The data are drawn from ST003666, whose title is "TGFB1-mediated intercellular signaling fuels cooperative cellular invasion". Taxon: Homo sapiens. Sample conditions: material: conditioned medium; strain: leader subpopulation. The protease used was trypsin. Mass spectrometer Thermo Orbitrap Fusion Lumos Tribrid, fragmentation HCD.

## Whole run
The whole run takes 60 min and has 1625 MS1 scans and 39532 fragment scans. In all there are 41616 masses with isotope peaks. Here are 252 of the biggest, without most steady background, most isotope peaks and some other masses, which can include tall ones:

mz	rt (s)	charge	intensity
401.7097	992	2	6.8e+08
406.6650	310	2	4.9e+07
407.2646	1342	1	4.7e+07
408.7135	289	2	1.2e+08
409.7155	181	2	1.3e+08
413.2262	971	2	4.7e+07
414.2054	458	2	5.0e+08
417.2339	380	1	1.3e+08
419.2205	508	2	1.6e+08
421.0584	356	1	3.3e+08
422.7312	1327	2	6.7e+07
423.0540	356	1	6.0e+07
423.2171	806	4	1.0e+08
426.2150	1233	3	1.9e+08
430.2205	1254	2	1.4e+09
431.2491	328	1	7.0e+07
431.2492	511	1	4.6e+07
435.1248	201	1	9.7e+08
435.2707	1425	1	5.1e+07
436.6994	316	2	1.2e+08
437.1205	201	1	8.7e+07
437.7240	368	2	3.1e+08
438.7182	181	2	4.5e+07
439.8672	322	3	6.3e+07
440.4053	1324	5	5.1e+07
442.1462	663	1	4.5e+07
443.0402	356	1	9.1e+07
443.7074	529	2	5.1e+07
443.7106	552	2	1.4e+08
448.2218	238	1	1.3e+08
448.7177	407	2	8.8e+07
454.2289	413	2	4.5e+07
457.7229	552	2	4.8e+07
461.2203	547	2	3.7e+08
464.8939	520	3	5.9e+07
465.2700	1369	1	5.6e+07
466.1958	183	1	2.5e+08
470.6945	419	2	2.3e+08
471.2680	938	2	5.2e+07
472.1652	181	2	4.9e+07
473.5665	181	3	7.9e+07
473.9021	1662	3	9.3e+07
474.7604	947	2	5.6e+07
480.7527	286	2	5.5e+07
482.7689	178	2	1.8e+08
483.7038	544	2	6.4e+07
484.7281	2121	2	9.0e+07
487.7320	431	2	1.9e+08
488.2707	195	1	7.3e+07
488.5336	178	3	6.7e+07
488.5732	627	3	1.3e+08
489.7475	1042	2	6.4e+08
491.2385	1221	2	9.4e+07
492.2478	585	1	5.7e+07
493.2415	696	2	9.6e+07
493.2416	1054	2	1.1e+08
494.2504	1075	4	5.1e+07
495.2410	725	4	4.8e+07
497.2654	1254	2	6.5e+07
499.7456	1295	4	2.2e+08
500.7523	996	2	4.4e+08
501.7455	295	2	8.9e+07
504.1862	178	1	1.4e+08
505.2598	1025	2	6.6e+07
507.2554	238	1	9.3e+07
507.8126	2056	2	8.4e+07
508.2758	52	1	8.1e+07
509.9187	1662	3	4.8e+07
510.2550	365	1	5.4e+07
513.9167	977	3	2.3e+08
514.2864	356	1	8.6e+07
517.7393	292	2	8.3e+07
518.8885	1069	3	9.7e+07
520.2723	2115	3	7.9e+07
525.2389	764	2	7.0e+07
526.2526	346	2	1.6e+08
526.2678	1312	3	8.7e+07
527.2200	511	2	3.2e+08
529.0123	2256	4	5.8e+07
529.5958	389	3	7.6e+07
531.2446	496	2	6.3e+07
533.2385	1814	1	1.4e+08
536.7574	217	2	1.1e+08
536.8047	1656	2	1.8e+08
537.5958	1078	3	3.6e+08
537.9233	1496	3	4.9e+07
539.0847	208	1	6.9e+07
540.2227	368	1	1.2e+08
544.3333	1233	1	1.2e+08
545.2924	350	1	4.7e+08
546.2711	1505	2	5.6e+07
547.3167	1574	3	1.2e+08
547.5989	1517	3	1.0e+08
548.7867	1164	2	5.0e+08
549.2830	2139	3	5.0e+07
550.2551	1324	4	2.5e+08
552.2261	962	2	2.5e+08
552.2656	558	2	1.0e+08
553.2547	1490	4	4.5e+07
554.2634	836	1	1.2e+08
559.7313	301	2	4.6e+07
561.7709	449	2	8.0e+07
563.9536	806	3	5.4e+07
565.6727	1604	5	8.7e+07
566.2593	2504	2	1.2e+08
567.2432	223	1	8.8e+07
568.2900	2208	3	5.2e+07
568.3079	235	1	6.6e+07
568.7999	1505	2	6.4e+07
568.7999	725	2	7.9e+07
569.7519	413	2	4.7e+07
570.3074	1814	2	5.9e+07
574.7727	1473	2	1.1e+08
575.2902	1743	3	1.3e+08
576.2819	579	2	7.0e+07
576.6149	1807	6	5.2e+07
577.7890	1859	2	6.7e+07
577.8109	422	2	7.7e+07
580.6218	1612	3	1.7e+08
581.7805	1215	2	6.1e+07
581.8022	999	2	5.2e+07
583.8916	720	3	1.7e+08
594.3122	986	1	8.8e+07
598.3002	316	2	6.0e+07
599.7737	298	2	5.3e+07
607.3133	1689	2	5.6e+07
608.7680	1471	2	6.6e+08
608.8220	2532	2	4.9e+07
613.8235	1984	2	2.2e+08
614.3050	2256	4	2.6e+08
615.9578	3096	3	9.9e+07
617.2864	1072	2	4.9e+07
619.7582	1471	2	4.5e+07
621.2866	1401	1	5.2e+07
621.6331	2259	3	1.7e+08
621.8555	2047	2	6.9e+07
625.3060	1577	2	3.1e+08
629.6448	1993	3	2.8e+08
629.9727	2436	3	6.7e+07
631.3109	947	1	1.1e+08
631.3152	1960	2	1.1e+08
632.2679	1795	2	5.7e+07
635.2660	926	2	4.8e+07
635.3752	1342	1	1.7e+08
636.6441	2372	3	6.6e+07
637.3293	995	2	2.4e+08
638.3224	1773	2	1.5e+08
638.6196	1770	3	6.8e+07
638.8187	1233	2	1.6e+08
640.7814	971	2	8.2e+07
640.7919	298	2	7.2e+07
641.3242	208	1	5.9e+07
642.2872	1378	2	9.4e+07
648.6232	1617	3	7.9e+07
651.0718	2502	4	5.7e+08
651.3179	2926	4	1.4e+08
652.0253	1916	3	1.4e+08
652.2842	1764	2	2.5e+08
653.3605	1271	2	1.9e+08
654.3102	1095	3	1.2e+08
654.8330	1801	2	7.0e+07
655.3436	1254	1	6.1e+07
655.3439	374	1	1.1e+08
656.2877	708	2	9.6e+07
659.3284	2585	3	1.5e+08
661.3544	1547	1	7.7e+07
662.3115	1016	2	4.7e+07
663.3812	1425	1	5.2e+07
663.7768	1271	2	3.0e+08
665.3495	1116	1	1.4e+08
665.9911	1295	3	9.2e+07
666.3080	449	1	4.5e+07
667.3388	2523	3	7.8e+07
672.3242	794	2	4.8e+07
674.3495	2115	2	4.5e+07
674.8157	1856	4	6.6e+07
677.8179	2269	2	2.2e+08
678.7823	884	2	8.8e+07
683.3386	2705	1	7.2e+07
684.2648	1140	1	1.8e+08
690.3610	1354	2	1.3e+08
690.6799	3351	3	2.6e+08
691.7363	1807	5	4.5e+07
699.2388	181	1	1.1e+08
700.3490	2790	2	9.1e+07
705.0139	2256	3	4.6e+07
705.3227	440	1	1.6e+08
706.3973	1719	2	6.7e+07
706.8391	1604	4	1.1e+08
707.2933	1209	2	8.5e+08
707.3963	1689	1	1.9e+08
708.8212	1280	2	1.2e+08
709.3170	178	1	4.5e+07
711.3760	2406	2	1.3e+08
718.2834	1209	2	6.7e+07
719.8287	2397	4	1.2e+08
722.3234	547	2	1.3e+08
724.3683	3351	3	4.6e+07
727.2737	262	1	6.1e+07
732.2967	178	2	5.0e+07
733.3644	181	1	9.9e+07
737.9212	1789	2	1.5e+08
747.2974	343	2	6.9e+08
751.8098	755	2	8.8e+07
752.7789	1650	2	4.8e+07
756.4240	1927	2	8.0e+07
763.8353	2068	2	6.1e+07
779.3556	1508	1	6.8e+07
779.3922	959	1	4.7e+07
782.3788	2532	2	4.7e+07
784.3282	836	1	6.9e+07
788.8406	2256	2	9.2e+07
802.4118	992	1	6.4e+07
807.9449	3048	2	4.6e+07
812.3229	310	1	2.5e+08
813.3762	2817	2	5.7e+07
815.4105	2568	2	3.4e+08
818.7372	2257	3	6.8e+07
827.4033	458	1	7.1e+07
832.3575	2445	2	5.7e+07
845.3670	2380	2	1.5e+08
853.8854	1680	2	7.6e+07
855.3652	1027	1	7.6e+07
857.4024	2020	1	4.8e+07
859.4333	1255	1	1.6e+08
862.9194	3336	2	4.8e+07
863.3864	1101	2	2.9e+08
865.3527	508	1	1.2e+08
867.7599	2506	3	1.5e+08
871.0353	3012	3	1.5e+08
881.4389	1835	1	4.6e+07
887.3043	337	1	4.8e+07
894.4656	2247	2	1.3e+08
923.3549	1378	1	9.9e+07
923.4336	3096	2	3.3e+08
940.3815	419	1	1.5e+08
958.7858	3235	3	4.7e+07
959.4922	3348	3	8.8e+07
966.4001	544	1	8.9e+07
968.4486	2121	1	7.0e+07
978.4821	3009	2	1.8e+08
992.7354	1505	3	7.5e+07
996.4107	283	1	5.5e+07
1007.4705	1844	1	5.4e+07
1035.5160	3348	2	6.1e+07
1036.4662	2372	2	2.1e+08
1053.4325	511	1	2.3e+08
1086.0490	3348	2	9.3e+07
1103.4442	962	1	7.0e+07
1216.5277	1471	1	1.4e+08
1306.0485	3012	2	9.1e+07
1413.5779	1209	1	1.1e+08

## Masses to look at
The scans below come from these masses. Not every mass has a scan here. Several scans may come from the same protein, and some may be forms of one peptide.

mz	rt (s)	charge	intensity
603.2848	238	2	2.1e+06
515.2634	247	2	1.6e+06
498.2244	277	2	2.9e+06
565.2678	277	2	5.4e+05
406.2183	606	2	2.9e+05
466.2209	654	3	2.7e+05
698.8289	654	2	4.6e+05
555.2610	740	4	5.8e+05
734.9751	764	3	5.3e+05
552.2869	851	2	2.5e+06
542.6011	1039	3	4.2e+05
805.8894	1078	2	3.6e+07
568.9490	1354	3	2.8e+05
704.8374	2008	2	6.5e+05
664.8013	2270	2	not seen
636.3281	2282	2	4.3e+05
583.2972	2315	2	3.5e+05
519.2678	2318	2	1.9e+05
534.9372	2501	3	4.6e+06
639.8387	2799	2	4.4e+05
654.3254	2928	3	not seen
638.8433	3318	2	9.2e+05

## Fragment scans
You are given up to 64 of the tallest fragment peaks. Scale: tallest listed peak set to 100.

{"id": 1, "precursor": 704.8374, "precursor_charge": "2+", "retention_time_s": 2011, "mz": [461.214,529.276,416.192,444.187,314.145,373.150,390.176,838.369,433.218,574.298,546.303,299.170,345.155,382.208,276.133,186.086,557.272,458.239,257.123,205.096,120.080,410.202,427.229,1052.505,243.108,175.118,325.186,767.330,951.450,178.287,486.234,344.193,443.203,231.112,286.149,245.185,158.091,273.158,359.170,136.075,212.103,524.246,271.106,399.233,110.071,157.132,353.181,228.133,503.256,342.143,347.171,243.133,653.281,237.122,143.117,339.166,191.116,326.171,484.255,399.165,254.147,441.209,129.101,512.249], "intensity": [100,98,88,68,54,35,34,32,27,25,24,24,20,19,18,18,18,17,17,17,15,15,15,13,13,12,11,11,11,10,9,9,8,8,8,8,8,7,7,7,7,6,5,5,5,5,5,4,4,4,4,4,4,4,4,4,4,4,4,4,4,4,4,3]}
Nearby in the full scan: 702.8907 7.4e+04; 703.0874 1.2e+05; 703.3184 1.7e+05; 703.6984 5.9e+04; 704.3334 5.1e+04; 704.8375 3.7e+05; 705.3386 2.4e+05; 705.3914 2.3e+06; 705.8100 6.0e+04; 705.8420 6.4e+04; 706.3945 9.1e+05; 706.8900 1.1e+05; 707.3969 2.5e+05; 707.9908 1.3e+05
Possible sequences:
1. GGIETIANEFSDR (0.90)
From: Heat shock protein 105 kDa (HSPH1, Q92598)
Assigned peaks:
* 838.369 = y7
* 120.080 = F immonium
* 1052.505 = y9
* 175.118 = y1
* 767.330 = y6
* 951.450 = y8
* 158.091 = y1-NH3
* 359.170 = y3-H2O
* 524.246 = y4
* 228.133 = b3
* 653.281 = y5
* 339.166 = b4-H2O

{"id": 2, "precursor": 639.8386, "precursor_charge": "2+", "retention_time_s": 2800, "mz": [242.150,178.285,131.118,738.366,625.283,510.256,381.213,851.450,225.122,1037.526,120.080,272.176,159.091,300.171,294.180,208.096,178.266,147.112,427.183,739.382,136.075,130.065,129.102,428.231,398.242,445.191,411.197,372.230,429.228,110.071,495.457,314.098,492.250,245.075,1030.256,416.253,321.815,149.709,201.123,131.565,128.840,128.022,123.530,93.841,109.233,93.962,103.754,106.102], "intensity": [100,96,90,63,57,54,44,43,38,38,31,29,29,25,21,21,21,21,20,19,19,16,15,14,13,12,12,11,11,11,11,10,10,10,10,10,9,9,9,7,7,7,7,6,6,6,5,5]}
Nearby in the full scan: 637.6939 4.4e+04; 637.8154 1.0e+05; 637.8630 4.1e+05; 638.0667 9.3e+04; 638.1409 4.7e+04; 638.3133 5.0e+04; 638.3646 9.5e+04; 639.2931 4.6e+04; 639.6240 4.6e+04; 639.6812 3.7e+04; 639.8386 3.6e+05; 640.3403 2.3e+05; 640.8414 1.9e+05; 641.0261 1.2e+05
Possible sequences:
1. LQWLLDESFK (0.99)
From: Endoplasmic reticulum aminopeptidase 1 (ERAP1, Q9NZ08)
Assigned peaks:
* 242.150 = b2
* 738.366 = y6
* 625.283 = y5
* 510.256 = y4
* 381.213 = y3
* 851.450 = y7
* 225.122 = b2-NH3
* 1037.526 = y8
* 120.080 = F immonium
* 272.176 = internal WL-CO
* 159.091 = W immonium
* 300.171 = internal WL
* 294.180 = y2
* 147.112 = y1
* 129.102 = y1-H2O
* 428.231 = b3
* 445.191 = internal LDES
* 245.075 = internal DE

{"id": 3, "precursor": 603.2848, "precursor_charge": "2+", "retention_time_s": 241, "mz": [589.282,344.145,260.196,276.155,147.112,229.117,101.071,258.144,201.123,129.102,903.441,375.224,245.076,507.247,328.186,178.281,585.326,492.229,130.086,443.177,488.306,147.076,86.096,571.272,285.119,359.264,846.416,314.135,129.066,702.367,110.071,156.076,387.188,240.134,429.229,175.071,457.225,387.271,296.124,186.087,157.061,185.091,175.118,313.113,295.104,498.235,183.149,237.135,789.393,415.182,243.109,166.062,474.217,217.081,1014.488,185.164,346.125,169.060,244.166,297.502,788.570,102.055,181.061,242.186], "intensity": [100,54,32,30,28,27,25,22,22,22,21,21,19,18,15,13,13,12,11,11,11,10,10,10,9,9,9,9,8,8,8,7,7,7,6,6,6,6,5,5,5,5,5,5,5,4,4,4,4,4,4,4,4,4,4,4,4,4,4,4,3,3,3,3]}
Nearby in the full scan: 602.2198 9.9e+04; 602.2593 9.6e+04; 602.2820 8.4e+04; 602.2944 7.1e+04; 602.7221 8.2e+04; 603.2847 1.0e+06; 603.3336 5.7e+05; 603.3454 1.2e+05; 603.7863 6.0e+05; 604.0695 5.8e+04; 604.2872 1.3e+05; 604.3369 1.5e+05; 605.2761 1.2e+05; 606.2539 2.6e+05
Possible sequences:
1. SSQGGSLPSEEK (0.99)
From: Secretogranin-1 (CHGB, P05060)
Assigned peaks:
* 589.282 = y5
* 276.155 = y2
* 147.112 = y1
* 101.071 = Q immonium
* 258.144 = y2-H2O
* 201.123 = internal SL
* 129.102 = y1-H2O
* 903.441 = y9
* 507.247 = y10-H2O 2+
* 492.229 = y4
* 130.086 = y1-NH3
* 443.177 = internal PSEE
* 147.076 = a2
* 86.096 = L/I immonium
* 571.272 = y5-H2O
* 285.119 = b3-H2O
* 846.416 = y8
* 314.135 = internal PSE
* 702.367 = y6
* 387.188 = y3-H2O
* 175.071 = b2
* 296.124 = internal PSE-H2O
* 186.087 = internal QG
* 157.061 = b2-H2O
* 185.091 = internal PS
* 789.393 = y7
* 243.109 = internal QGG
* 474.217 = y4-H2O
* 217.081 = internal SE
* 346.125 = internal SEE
* 102.055 = E immonium

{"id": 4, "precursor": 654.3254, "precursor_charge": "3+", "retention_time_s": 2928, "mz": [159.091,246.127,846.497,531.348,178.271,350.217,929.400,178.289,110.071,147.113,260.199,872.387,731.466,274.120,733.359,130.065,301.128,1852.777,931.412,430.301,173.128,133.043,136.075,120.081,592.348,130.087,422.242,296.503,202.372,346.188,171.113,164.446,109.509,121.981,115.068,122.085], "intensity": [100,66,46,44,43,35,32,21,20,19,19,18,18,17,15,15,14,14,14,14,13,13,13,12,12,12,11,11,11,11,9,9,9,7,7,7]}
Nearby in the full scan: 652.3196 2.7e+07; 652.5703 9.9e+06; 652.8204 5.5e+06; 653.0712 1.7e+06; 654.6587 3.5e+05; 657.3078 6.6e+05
Possible sequences:
1. IVHYEDDGWDSLTGLLK (0.99)
From: Endoplasmic reticulum aminopeptidase 1 (ERAP1, Q9NZ08)
Assigned peaks:
* 159.091 = W immonium
* 846.497 = y8
* 531.348 = y5
* 350.217 = b3
* 929.400 = b8
* 110.071 = H immonium
* 147.113 = y1
* 260.199 = y2
* 872.387 = b7
* 731.466 = y7
* 301.128 = internal HY
* 430.301 = y4
* 136.075 = Y immonium
* 130.087 = y1-NH3
* 171.113 = internal GL

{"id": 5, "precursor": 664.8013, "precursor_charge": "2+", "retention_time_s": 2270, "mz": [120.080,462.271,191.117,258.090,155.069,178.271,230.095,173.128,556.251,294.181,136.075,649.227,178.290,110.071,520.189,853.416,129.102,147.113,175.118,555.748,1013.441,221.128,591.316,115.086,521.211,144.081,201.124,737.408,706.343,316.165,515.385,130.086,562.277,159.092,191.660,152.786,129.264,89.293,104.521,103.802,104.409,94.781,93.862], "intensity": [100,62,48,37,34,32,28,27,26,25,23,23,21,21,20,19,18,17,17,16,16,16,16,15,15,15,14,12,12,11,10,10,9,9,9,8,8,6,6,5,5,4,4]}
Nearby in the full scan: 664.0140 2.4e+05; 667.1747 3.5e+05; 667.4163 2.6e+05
Possible sequences:
1. AFPC[+57.0215]FDEPAFK (0.99)
From: Endoplasmic reticulum aminopeptidase 1 (ERAP1, Q9NZ08) (or a close relative)
Assigned peaks:
* 120.080 = F immonium
* 462.271 = y4
* 191.117 = a2
* 258.090 = internal PC[+57.0215]
* 230.095 = internal PC[+57.0215]-CO
* 294.181 = y2
* 649.227 = internal PC[+57.0215]FDE
* 520.189 = internal PC[+57.0215]FD
* 853.416 = y7
* 129.102 = y1-H2O
* 147.113 = y1
* 555.748 = y9 2+
* 1013.441 = y8
* 591.316 = y5
* 706.343 = y6
* 316.165 = b3
* 130.086 = y1-NH3

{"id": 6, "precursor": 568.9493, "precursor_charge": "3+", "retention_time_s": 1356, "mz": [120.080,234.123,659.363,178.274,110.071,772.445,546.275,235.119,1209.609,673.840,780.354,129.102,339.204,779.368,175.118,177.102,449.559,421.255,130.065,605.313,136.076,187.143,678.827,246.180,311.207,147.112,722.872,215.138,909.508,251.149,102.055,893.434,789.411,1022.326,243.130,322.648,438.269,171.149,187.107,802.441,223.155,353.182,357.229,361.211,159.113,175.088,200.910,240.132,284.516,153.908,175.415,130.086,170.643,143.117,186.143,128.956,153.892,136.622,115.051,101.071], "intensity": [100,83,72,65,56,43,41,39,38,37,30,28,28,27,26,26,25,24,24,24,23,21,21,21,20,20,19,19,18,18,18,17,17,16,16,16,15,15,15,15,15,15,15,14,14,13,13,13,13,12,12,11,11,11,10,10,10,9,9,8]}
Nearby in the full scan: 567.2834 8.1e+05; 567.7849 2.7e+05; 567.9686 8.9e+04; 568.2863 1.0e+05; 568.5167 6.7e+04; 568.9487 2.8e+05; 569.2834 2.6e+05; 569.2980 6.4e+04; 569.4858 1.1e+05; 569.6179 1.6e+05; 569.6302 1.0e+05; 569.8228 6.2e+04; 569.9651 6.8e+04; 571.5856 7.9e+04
Possible sequences:
1. NFPHGNEHLLNWAR (0.99)
From: Transforming growth factor beta receptor type 3 (TGFBR3, Q03167)
Assigned peaks:
* 120.080 = F immonium
* 234.123 = a2
* 659.363 = y5
* 110.071 = H immonium
* 772.445 = y6
* 546.275 = y4
* 1209.609 = y10
* 673.840 = y11 2+
* 175.118 = y1
* 449.559 = y11 3+
* 605.313 = y10 2+
* 909.508 = y7
* 102.055 = E immonium

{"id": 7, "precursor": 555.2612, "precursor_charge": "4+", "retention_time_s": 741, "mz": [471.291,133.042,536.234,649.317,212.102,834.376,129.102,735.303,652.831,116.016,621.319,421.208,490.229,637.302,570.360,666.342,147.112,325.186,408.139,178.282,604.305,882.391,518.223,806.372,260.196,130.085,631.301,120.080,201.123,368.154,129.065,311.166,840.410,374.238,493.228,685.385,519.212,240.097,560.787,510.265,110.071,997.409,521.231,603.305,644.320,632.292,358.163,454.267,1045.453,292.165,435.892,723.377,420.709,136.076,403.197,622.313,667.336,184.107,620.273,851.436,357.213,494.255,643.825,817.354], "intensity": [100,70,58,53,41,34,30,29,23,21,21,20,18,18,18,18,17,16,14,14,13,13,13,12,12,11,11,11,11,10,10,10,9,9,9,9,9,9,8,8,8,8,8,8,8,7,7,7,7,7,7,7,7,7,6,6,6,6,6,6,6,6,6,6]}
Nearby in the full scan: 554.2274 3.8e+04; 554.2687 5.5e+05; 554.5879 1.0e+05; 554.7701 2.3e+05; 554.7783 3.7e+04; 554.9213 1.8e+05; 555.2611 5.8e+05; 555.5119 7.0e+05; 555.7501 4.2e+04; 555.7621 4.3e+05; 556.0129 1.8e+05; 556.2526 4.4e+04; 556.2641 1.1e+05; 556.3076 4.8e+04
Possible sequences:
1. KYEDIC[+57.0215]PSTHNM[+57.0215]DVPNIK (0.50)
2. KYEDIC[+57.0215]PSTH[+57.0215]NMDVPNIK (0.20)
3. none of these (0.30)
From: Eukaryotic translation initiation factor 5A-1 (EIF5A, P63241) (or a close relative), if the peptide is right
Assigned peaks (top candidate):
* 471.291 = y4
* 133.042 = C(cam) immonium
* 536.234 = b4
* 649.317 = b5
* 212.102 = internal PN
* 129.102 = y1-H2O
* 621.319 = a5
* 421.208 = b3
* 570.360 = y5
* 147.112 = y1
* 325.186 = internal PNI
* 408.139 = internal YED
* 518.223 = b4-H2O
* 260.196 = y2
* 130.085 = y1-NH3
* 631.301 = b5-H2O
* 374.238 = y3
* 685.385 = y6
* 519.212 = b4-NH3
* 110.071 = H immonium
* 632.292 = b5-NH3
* 358.163 = internal EDI
* 454.267 = y4-NH3
* 292.165 = b2
* 136.076 = Y immonium
* 403.197 = b3-H2O
* 184.107 = internal PN-CO
* 357.213 = y3-NH3

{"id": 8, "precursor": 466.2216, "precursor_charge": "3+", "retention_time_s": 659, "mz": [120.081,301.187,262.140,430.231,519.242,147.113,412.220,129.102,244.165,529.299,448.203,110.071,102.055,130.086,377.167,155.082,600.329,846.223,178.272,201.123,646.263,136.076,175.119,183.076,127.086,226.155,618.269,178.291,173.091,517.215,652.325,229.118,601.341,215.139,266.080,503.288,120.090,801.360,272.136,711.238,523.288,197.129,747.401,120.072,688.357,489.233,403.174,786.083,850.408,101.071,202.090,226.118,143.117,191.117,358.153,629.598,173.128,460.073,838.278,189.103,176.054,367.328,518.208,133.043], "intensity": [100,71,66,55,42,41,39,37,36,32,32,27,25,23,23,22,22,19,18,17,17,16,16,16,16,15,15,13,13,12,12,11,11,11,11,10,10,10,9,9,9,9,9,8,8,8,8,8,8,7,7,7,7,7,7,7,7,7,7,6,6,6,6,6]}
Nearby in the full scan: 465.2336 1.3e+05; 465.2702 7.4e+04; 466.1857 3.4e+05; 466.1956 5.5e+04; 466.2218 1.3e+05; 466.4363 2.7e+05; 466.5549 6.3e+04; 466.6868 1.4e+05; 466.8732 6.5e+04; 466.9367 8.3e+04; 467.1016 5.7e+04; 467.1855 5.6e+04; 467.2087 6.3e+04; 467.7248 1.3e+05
Possible sequences:
1. RDMNEVETQFK (0.99)
From: Endoplasmic reticulum aminopeptidase 1 (ERAP1, Q9NZ08)
Assigned peaks:
* 120.081 = F immonium
* 147.113 = y1
* 129.102 = y1-H2O
* 102.055 = E immonium
* 130.086 = y1-NH3
* 646.263 = b5
* 618.269 = a5
* 517.215 = b4
* 652.325 = y5
* 272.136 = b2
* 523.288 = y4
* 489.233 = y8-NH3 2+
* 403.174 = b3
* 101.071 = Q immonium
* 202.090 = b3 2+

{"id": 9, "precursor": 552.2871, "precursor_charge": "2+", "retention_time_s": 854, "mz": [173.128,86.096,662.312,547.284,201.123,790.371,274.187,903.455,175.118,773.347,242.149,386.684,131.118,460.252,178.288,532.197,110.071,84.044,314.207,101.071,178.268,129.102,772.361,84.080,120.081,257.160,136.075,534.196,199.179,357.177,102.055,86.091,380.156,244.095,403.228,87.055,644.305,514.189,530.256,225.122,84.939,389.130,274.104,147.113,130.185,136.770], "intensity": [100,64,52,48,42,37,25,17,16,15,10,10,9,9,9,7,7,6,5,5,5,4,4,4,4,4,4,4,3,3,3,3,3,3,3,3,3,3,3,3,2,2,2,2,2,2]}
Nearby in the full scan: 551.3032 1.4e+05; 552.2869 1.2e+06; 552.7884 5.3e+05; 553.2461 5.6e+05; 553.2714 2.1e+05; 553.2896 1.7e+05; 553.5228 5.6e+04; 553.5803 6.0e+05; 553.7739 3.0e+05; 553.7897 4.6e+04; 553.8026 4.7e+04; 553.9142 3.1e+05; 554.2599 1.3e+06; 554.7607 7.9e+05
Possible sequences:
1. SLLQDSGEVR (0.99)
From: Eukaryotic translation initiation factor 5A-1 (EIF5A, P63241)
Assigned peaks:
* 173.128 = a2
* 86.096 = L/I immonium
* 662.312 = y6
* 547.284 = y5
* 201.123 = b2
* 790.371 = y7
* 274.187 = y2
* 903.455 = y8
* 175.118 = y1
* 773.347 = y7-NH3
* 242.149 = internal LQ
* 386.684 = y7-H2O 2+
* 460.252 = y4
* 84.044 = E-H2O immonium
* 314.207 = b3
* 101.071 = Q immonium
* 772.361 = y7-H2O
* 257.160 = y2-NH3
* 357.177 = internal LQD
* 102.055 = E immonium
* 244.095 = internal QD
* 403.228 = y3
* 644.305 = y6-H2O
* 530.256 = y5-NH3
* 389.130 = internal DSGE
* 274.104 = internal SGE

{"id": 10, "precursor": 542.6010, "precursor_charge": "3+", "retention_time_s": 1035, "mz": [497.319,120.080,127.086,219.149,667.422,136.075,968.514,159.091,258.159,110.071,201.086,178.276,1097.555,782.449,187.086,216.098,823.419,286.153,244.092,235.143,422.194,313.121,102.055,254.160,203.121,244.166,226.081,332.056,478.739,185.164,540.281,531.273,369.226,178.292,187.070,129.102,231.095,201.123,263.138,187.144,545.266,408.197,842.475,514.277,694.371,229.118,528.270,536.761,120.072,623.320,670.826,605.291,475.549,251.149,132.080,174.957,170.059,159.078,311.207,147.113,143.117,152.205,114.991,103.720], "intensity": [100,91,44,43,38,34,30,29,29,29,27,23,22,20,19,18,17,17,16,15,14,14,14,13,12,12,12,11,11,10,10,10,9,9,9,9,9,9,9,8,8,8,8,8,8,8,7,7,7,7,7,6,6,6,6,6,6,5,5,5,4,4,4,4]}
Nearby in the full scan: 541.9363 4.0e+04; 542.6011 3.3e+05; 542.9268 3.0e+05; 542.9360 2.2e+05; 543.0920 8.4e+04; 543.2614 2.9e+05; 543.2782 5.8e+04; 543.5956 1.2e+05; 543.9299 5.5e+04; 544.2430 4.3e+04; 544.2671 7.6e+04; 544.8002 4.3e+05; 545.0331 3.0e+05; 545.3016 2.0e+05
Possible sequences:
1. VWNEEGEDGLPRPK (0.99)
From: Transforming growth factor beta receptor type 3 (TGFBR3, Q03167)
Assigned peaks:
* 497.319 = y4
* 667.422 = y6
* 968.514 = y9
* 159.091 = W immonium
* 258.159 = a2
* 1097.555 = y10
* 782.449 = y7
* 286.153 = b2
* 102.055 = E immonium
* 244.166 = y2
* 540.281 = y10-H2O 2+
* 129.102 = y1-H2O
* 670.826 = y12 2+
* 605.291 = y11-NH3 2+
* 147.113 = y1

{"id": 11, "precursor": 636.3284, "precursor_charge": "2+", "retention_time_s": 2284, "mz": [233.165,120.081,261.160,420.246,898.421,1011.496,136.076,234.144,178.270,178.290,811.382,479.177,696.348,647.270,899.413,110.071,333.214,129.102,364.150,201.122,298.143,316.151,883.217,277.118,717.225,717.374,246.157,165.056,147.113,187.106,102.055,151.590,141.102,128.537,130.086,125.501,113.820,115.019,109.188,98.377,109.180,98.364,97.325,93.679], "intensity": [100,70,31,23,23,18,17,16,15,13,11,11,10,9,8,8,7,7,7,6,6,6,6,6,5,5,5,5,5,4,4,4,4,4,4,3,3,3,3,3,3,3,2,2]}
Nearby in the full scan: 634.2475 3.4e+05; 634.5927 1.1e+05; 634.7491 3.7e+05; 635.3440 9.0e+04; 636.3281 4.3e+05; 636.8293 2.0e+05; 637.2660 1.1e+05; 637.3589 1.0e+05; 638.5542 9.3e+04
Possible sequences:
1. FIISDFESVSK (0.99)
From: Endoplasmic reticulum aminopeptidase 1 (ERAP1, Q9NZ08)
Assigned peaks:
* 233.165 = a2
* 120.081 = F immonium
* 261.160 = b2
* 420.246 = y4
* 898.421 = y8
* 1011.496 = y9
* 234.144 = y2
* 811.382 = y7
* 479.177 = internal SDFE
* 696.348 = y6
* 333.214 = y3
* 129.102 = y1-H2O
* 364.150 = internal FES
* 201.122 = internal IS
* 298.143 = internal ISD-H2O
* 316.151 = internal ISD
* 277.118 = internal FE
* 147.113 = y1
* 187.106 = internal SV
* 102.055 = E immonium
* 130.086 = y1-NH3

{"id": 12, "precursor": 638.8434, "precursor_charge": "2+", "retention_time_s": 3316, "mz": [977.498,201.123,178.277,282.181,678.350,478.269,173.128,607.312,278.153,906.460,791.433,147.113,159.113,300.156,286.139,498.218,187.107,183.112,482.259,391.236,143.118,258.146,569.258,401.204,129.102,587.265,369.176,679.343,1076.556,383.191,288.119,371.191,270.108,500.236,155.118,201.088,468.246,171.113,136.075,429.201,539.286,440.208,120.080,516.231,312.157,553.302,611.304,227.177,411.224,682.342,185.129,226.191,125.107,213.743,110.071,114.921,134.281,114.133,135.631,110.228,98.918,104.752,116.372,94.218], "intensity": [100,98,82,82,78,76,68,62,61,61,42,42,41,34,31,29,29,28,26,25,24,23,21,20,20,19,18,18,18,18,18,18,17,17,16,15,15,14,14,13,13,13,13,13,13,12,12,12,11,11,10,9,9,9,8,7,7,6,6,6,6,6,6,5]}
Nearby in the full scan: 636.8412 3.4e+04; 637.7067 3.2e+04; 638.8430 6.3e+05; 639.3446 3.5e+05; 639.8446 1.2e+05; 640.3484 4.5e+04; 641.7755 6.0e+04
Possible sequences:
1. LSVADLAESIMK (0.99)
From: L-lactate dehydrogenase A chain (LDHA, P00338)
Assigned peaks:
* 977.498 = y9
* 201.123 = b2
* 282.181 = b3-H2O
* 678.350 = y6
* 478.269 = y4
* 173.128 = a2
* 607.312 = y5
* 278.153 = y2
* 906.460 = y8
* 791.433 = y7
* 147.113 = y1
* 159.113 = internal SV-CO
* 300.156 = internal ADL
* 286.139 = internal VAD
* 187.107 = internal SV
* 183.112 = b2-H2O
* 391.236 = y3
* 143.118 = internal VA-CO
* 258.146 = internal SVA
* 401.204 = internal LAES
* 129.102 = y1-H2O
* 1076.556 = y10
* 288.119 = internal AES
* 371.191 = internal ADLA
* 270.108 = internal AES-H2O
* 201.088 = internal AE
* 468.246 = b5-H2O
* 171.113 = internal VA
* 429.201 = internal DLAE
* 185.129 = internal LA

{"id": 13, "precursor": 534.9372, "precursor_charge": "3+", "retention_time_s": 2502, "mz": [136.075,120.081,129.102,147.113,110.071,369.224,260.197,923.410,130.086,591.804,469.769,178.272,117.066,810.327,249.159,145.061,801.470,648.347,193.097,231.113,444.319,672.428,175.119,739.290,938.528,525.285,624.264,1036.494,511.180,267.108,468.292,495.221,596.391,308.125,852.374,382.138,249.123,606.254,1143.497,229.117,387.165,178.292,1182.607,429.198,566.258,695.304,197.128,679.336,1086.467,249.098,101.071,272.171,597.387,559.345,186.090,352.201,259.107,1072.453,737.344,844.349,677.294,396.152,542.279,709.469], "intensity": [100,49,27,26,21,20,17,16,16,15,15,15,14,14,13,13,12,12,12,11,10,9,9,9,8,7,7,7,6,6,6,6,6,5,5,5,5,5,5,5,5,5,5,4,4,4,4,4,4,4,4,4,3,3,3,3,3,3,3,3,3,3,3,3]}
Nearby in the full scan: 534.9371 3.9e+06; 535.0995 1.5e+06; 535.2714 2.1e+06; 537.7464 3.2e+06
Possible sequences:
1. SGYIDEHELDALLK (0.99)
From: Calretinin (CALB2, P22676)
Assigned peaks:
* 136.075 = Y immonium
* 129.102 = y1-H2O
* 147.113 = y1
* 110.071 = H immonium
* 260.197 = y2
* 130.086 = y1-NH3
* 591.804 = y10 2+
* 469.769 = y8 2+
* 117.066 = a2
* 145.061 = b2
* 801.470 = y7
* 648.347 = y11 2+
* 444.319 = y4
* 672.428 = y6
* 938.528 = y8
* 525.285 = y9-H2O 2+
* 511.180 = internal DEHE
* 267.108 = internal EH
* 495.221 = internal IDEH
* 308.125 = b3
* 382.138 = internal DEH
* 229.117 = internal ID
* 1182.607 = y10
* 429.198 = internal ELDA
* 249.098 = internal EH-H2O
* 559.345 = y5
* 396.152 = internal EHE

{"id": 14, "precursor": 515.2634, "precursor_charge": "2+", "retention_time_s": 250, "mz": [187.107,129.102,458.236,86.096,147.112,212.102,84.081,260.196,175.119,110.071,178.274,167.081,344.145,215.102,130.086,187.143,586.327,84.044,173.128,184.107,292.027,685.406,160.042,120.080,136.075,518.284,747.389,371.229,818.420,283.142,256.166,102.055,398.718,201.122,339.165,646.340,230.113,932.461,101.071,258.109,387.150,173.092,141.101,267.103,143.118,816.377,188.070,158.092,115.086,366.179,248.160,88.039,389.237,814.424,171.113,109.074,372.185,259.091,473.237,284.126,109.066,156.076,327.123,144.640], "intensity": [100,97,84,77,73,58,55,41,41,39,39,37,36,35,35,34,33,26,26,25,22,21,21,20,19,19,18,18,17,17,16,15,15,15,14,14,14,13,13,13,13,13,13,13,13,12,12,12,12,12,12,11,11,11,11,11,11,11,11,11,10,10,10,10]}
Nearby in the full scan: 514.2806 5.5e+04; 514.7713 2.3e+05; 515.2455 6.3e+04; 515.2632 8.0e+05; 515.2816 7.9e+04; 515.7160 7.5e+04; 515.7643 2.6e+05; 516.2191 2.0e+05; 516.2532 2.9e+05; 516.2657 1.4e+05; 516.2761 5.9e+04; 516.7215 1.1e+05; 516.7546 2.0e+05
Possible sequences:
1. PNATQEELK (0.99)
From: DnaJ homolog subfamily A member 1 (DNAJA1, P31689)
Assigned peaks:
* 129.102 = y1-H2O
* 86.096 = L/I immonium
* 147.112 = y1
* 212.102 = b2
* 84.081 = K-NH3 immonium
* 260.196 = y2
* 130.086 = y1-NH3
* 84.044 = E-H2O immonium
* 184.107 = a2
* 518.284 = y4
* 747.389 = y6
* 371.229 = y3-H2O
* 818.420 = y7
* 283.142 = b3
* 102.055 = E immonium
* 646.340 = y5
* 932.461 = y8
* 101.071 = Q immonium
* 387.150 = internal QEE
* 366.179 = b4-H2O
* 389.237 = y3

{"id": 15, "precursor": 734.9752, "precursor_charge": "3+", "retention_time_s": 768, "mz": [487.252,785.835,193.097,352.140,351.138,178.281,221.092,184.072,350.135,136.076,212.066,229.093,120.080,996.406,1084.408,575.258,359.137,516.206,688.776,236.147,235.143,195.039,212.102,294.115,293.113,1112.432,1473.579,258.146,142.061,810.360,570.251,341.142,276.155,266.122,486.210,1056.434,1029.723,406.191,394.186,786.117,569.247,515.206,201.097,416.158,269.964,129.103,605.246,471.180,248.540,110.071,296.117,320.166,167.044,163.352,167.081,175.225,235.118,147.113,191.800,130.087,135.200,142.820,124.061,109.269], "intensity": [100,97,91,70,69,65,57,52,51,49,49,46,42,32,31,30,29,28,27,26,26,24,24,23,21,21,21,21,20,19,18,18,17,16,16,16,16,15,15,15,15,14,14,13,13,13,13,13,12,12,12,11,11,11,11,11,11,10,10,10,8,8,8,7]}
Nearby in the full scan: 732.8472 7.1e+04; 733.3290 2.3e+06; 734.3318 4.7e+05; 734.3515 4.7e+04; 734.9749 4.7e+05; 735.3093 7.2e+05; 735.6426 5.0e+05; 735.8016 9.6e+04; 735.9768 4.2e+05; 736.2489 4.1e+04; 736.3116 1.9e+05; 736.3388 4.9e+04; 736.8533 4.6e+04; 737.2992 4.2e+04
Possible sequences:
1. NNFGAEPPHQN[+0.9840]GEC[+57.0215]YPNEK (0.98)
From: Heat shock protein 105 kDa (HSPH1, Q92598)
Assigned peaks:
* 487.252 = y4
* 785.835 = y13 2+
* 136.076 = Y immonium
* 212.066 = b2-NH3
* 229.093 = b2
* 120.080 = F immonium
* 996.406 = y8
* 575.258 = internal PPHQN[+0.9840]
* 359.137 = b3-NH3
* 688.776 = y11 2+
* 258.146 = y2-H2O
* 276.155 = y2
* 486.210 = b5-H2O
* 201.097 = a2
* 416.158 = b4-NH3
* 129.103 = y1-H2O
* 110.071 = H immonium
* 147.113 = y1
* 130.087 = y1-NH3

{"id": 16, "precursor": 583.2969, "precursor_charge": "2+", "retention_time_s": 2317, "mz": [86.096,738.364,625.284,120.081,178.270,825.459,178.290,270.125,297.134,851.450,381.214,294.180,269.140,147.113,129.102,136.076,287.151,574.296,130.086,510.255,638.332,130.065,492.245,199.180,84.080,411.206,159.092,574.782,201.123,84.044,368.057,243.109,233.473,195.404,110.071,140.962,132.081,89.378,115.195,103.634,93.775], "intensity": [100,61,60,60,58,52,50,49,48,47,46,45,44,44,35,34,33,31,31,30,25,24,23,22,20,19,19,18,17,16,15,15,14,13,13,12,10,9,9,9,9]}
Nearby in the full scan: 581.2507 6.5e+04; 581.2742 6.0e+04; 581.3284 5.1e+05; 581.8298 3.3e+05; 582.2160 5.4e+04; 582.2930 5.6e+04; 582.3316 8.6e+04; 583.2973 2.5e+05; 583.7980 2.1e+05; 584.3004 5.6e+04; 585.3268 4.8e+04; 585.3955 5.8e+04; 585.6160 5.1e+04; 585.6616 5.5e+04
Against scan 2, this peptide measures about 113.08 Da lighter. Shared peaks include scan 2's y1, y2, y3, y4, y5, y6 and y7.
Possible sequences:
1. QWLLDESFK (0.99)
From: Endoplasmic reticulum aminopeptidase 1 (ERAP1, Q9NZ08)
Assigned peaks:
* 86.096 = L/I immonium
* 738.364 = y6
* 625.284 = y5
* 120.081 = F immonium
* 297.134 = b2-H2O
* 851.450 = y7
* 381.214 = y3
* 294.180 = y2
* 147.113 = y1
* 129.102 = y1-H2O
* 287.151 = a2
* 574.296 = parent-H2O 2+
* 130.086 = y1-NH3
* 510.255 = y4
* 638.332 = b5-H2O
* 492.245 = y4-H2O
* 84.080 = K-NH3 immonium
* 411.206 = b3-NH3
* 159.092 = W immonium
* 574.782 = parent-NH3 2+
* 84.044 = E-H2O immonium

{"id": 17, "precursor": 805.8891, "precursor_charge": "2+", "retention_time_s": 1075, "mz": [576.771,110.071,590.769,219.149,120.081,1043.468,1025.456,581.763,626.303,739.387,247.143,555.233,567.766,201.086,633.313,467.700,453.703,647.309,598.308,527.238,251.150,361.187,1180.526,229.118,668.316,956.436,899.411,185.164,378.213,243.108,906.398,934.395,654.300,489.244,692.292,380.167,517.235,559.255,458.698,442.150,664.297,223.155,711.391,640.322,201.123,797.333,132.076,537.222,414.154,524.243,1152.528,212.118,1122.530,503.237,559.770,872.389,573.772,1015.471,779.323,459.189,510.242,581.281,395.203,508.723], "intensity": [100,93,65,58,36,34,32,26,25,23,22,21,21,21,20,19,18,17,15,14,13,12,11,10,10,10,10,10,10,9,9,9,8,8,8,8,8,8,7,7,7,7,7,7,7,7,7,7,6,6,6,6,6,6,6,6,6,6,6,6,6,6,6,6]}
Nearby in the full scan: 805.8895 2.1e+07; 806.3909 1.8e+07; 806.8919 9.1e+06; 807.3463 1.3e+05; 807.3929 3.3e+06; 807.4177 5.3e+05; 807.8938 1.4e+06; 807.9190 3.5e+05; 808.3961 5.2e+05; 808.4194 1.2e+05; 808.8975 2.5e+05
Possible sequences: not identified

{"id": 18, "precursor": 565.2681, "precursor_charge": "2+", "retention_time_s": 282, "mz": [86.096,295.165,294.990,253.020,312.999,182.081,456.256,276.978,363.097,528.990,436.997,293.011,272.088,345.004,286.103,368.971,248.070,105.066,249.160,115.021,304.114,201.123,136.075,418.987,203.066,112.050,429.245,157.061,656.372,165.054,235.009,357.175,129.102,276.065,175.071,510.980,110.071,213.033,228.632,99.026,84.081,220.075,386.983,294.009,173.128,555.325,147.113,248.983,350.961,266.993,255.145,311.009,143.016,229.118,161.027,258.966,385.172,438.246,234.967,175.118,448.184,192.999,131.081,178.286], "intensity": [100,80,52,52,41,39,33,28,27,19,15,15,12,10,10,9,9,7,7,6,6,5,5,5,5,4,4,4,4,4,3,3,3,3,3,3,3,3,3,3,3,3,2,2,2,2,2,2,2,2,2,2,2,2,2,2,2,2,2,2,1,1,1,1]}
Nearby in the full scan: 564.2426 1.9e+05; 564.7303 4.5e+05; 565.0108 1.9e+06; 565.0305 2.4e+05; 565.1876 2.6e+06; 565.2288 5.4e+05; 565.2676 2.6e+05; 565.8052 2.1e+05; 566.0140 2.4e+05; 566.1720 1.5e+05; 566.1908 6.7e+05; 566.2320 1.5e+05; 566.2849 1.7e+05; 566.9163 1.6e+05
Possible sequences:
1. M[+15.9949]PQDSVPSPR (0.35)
2. none of these (0.65)
From: ATP-citrate synthase (ACLY, P53396), if the peptide is right
Assigned peaks:
* 456.256 = y4
* 555.325 = y5
* 255.145 = y2-NH3
* 438.246 = y4-H2O
* 175.118 = y1

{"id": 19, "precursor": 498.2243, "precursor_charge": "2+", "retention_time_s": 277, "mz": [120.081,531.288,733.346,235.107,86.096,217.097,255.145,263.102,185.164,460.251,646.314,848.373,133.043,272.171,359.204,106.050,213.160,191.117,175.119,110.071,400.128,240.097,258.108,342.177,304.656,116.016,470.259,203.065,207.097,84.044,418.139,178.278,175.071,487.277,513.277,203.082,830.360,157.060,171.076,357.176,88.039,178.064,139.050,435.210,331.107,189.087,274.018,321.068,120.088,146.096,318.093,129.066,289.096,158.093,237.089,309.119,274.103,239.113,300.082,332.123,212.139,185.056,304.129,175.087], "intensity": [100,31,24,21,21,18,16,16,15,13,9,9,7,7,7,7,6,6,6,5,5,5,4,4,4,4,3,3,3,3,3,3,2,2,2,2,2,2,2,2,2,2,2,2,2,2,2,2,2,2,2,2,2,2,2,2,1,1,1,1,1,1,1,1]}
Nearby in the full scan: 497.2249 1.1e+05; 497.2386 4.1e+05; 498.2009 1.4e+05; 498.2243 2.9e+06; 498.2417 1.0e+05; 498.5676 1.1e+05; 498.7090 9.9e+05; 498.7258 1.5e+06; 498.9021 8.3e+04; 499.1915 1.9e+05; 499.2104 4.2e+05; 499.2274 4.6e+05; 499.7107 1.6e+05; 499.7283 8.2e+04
Possible sequences:
1. DFSDNEIR (0.95)
From: U2 small nuclear ribonucleoprotein A' (SNRPA1, P09661)
Assigned peaks:
* 120.081 = F immonium
* 531.288 = y4
* 733.346 = y6
* 235.107 = a2
* 86.096 = L/I immonium
* 263.102 = b2
* 646.314 = y5
* 175.119 = y1
* 203.065 = internal SD
* 84.044 = E-H2O immonium
* 175.071 = internal SD-CO
* 513.277 = y4-H2O
* 357.176 = internal NEI
* 88.039 = a1
* 158.093 = y1-NH3
* 332.123 = b3-H2O
* 185.056 = internal SD-H2O

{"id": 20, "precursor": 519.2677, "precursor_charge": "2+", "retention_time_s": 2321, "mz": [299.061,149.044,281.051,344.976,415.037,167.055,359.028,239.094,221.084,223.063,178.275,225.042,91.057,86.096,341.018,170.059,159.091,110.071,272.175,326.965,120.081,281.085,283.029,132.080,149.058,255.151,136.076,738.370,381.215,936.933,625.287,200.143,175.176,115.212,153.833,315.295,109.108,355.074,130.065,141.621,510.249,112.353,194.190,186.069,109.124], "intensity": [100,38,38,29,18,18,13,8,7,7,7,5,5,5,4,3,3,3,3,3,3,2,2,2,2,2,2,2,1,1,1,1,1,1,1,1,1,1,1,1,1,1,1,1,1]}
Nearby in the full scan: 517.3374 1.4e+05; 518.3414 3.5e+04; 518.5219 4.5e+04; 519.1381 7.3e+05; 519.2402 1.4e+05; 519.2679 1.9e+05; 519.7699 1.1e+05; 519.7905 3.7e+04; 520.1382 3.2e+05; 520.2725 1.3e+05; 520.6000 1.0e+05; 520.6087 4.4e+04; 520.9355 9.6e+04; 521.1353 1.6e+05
Against scan 16, this peptide measures about 128.06 Da lighter. The peaks in common include scan 16's y3, y4, y5 and y6.
Possible sequences:
1. WLLDESFK (0.70)
2. none of these (0.30)
From: Endoplasmic reticulum aminopeptidase 1 (ERAP1, Q9NZ08), if the peptide is right
Assigned peaks:
* 86.096 = L/I immonium
* 159.091 = W immonium
* 272.175 = a2
* 120.081 = F immonium
* 738.370 = y6
* 381.215 = y3
* 625.287 = y5
* 510.249 = y4

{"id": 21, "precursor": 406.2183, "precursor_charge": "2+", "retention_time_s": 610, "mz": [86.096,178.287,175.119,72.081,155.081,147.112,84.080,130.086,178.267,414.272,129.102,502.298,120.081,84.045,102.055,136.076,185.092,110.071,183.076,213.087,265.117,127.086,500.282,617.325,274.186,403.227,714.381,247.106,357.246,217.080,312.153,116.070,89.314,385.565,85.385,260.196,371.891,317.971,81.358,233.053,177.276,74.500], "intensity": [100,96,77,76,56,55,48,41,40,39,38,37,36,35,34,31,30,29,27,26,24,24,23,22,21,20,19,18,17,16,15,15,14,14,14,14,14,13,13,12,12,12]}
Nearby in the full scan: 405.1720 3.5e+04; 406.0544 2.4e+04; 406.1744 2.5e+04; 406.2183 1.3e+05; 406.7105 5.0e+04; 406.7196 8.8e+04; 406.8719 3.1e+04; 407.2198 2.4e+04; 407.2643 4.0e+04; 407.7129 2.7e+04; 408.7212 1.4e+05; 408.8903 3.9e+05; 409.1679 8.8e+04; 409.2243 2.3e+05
Possible sequences:
1. DPVPEVR (0.95)
From: Stalled ribosome sensor GCN1 (GCN1, Q92616)
Assigned peaks:
* 175.119 = y1
* 72.081 = V immonium
* 84.045 = E-H2O immonium
* 102.055 = E immonium
* 185.092 = a2
* 213.087 = b2
* 500.282 = y4
* 274.186 = y2
* 403.227 = y3
* 312.153 = b3

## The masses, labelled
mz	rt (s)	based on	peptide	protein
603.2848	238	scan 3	SSQGGSLPSEEK	CHGB
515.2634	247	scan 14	PNATQEELK	DNAJA1
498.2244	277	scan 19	DFSDNEIR	SNRPA1
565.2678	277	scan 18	M[+15.9949]PQDSVPSPR (only a guess)	ACLY, if the peptide is right
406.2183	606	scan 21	DPVPEVR	GCN1
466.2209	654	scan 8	RDMNEVETQFK	ERAP1
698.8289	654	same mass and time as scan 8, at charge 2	RDMNEVETQFK	ERAP1
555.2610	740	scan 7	KYEDIC[+57.0215]PSTHNM[+57.0215]DVPNIK (uncertain)	EIF5A (or a close relative), if the peptide is right
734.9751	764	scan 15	NNFGAEPPHQN[+0.9840]GEC[+57.0215]YPNEK	HSPH1
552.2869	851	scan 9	SLLQDSGEVR	EIF5A
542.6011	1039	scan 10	VWNEEGEDGLPRPK	TGFBR3
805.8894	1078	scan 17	unknown	-
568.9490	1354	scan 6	NFPHGNEHLLNWAR	TGFBR3
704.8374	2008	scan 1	GGIETIANEFSDR	HSPH1
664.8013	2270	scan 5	AFPC[+57.0215]FDEPAFK	ERAP1 (or a close relative)
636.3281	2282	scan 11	FIISDFESVSK	ERAP1
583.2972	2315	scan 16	QWLLDESFK	ERAP1
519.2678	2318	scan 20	WLLDESFK (uncertain)	ERAP1, if the peptide is right
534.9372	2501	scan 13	SGYIDEHELDALLK	CALB2
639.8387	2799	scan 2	LQWLLDESFK	ERAP1
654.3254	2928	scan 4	IVHYEDDGWDSLTGLLK	ERAP1
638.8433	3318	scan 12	LSVADLAESIMK	LDHA

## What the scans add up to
- Scans 1 and 15: 2 peptides of Heat shock protein 105 kDa (HSPH1, Q92598). These scans cover residues 21-33 and 832-850 of its 858 residues.
- Scans 2, 4, 5, 8, 11 and 16: 6 peptides of Endoplasmic reticulum aminopeptidase 1 (ERAP1, Q9NZ08). These scans cover residues 190-200, 249-259, 609-625, 690-700 and 814-823 of its 941 residues. 1 of the peptides could also come from a close relative. Scan 20 may belong here too.
- Scans 6 and 10: 2 peptides of Transforming growth factor beta receptor type 3 (TGFBR3, Q03167). These scans cover residues 152-165 and 412-425 of its 851 residues.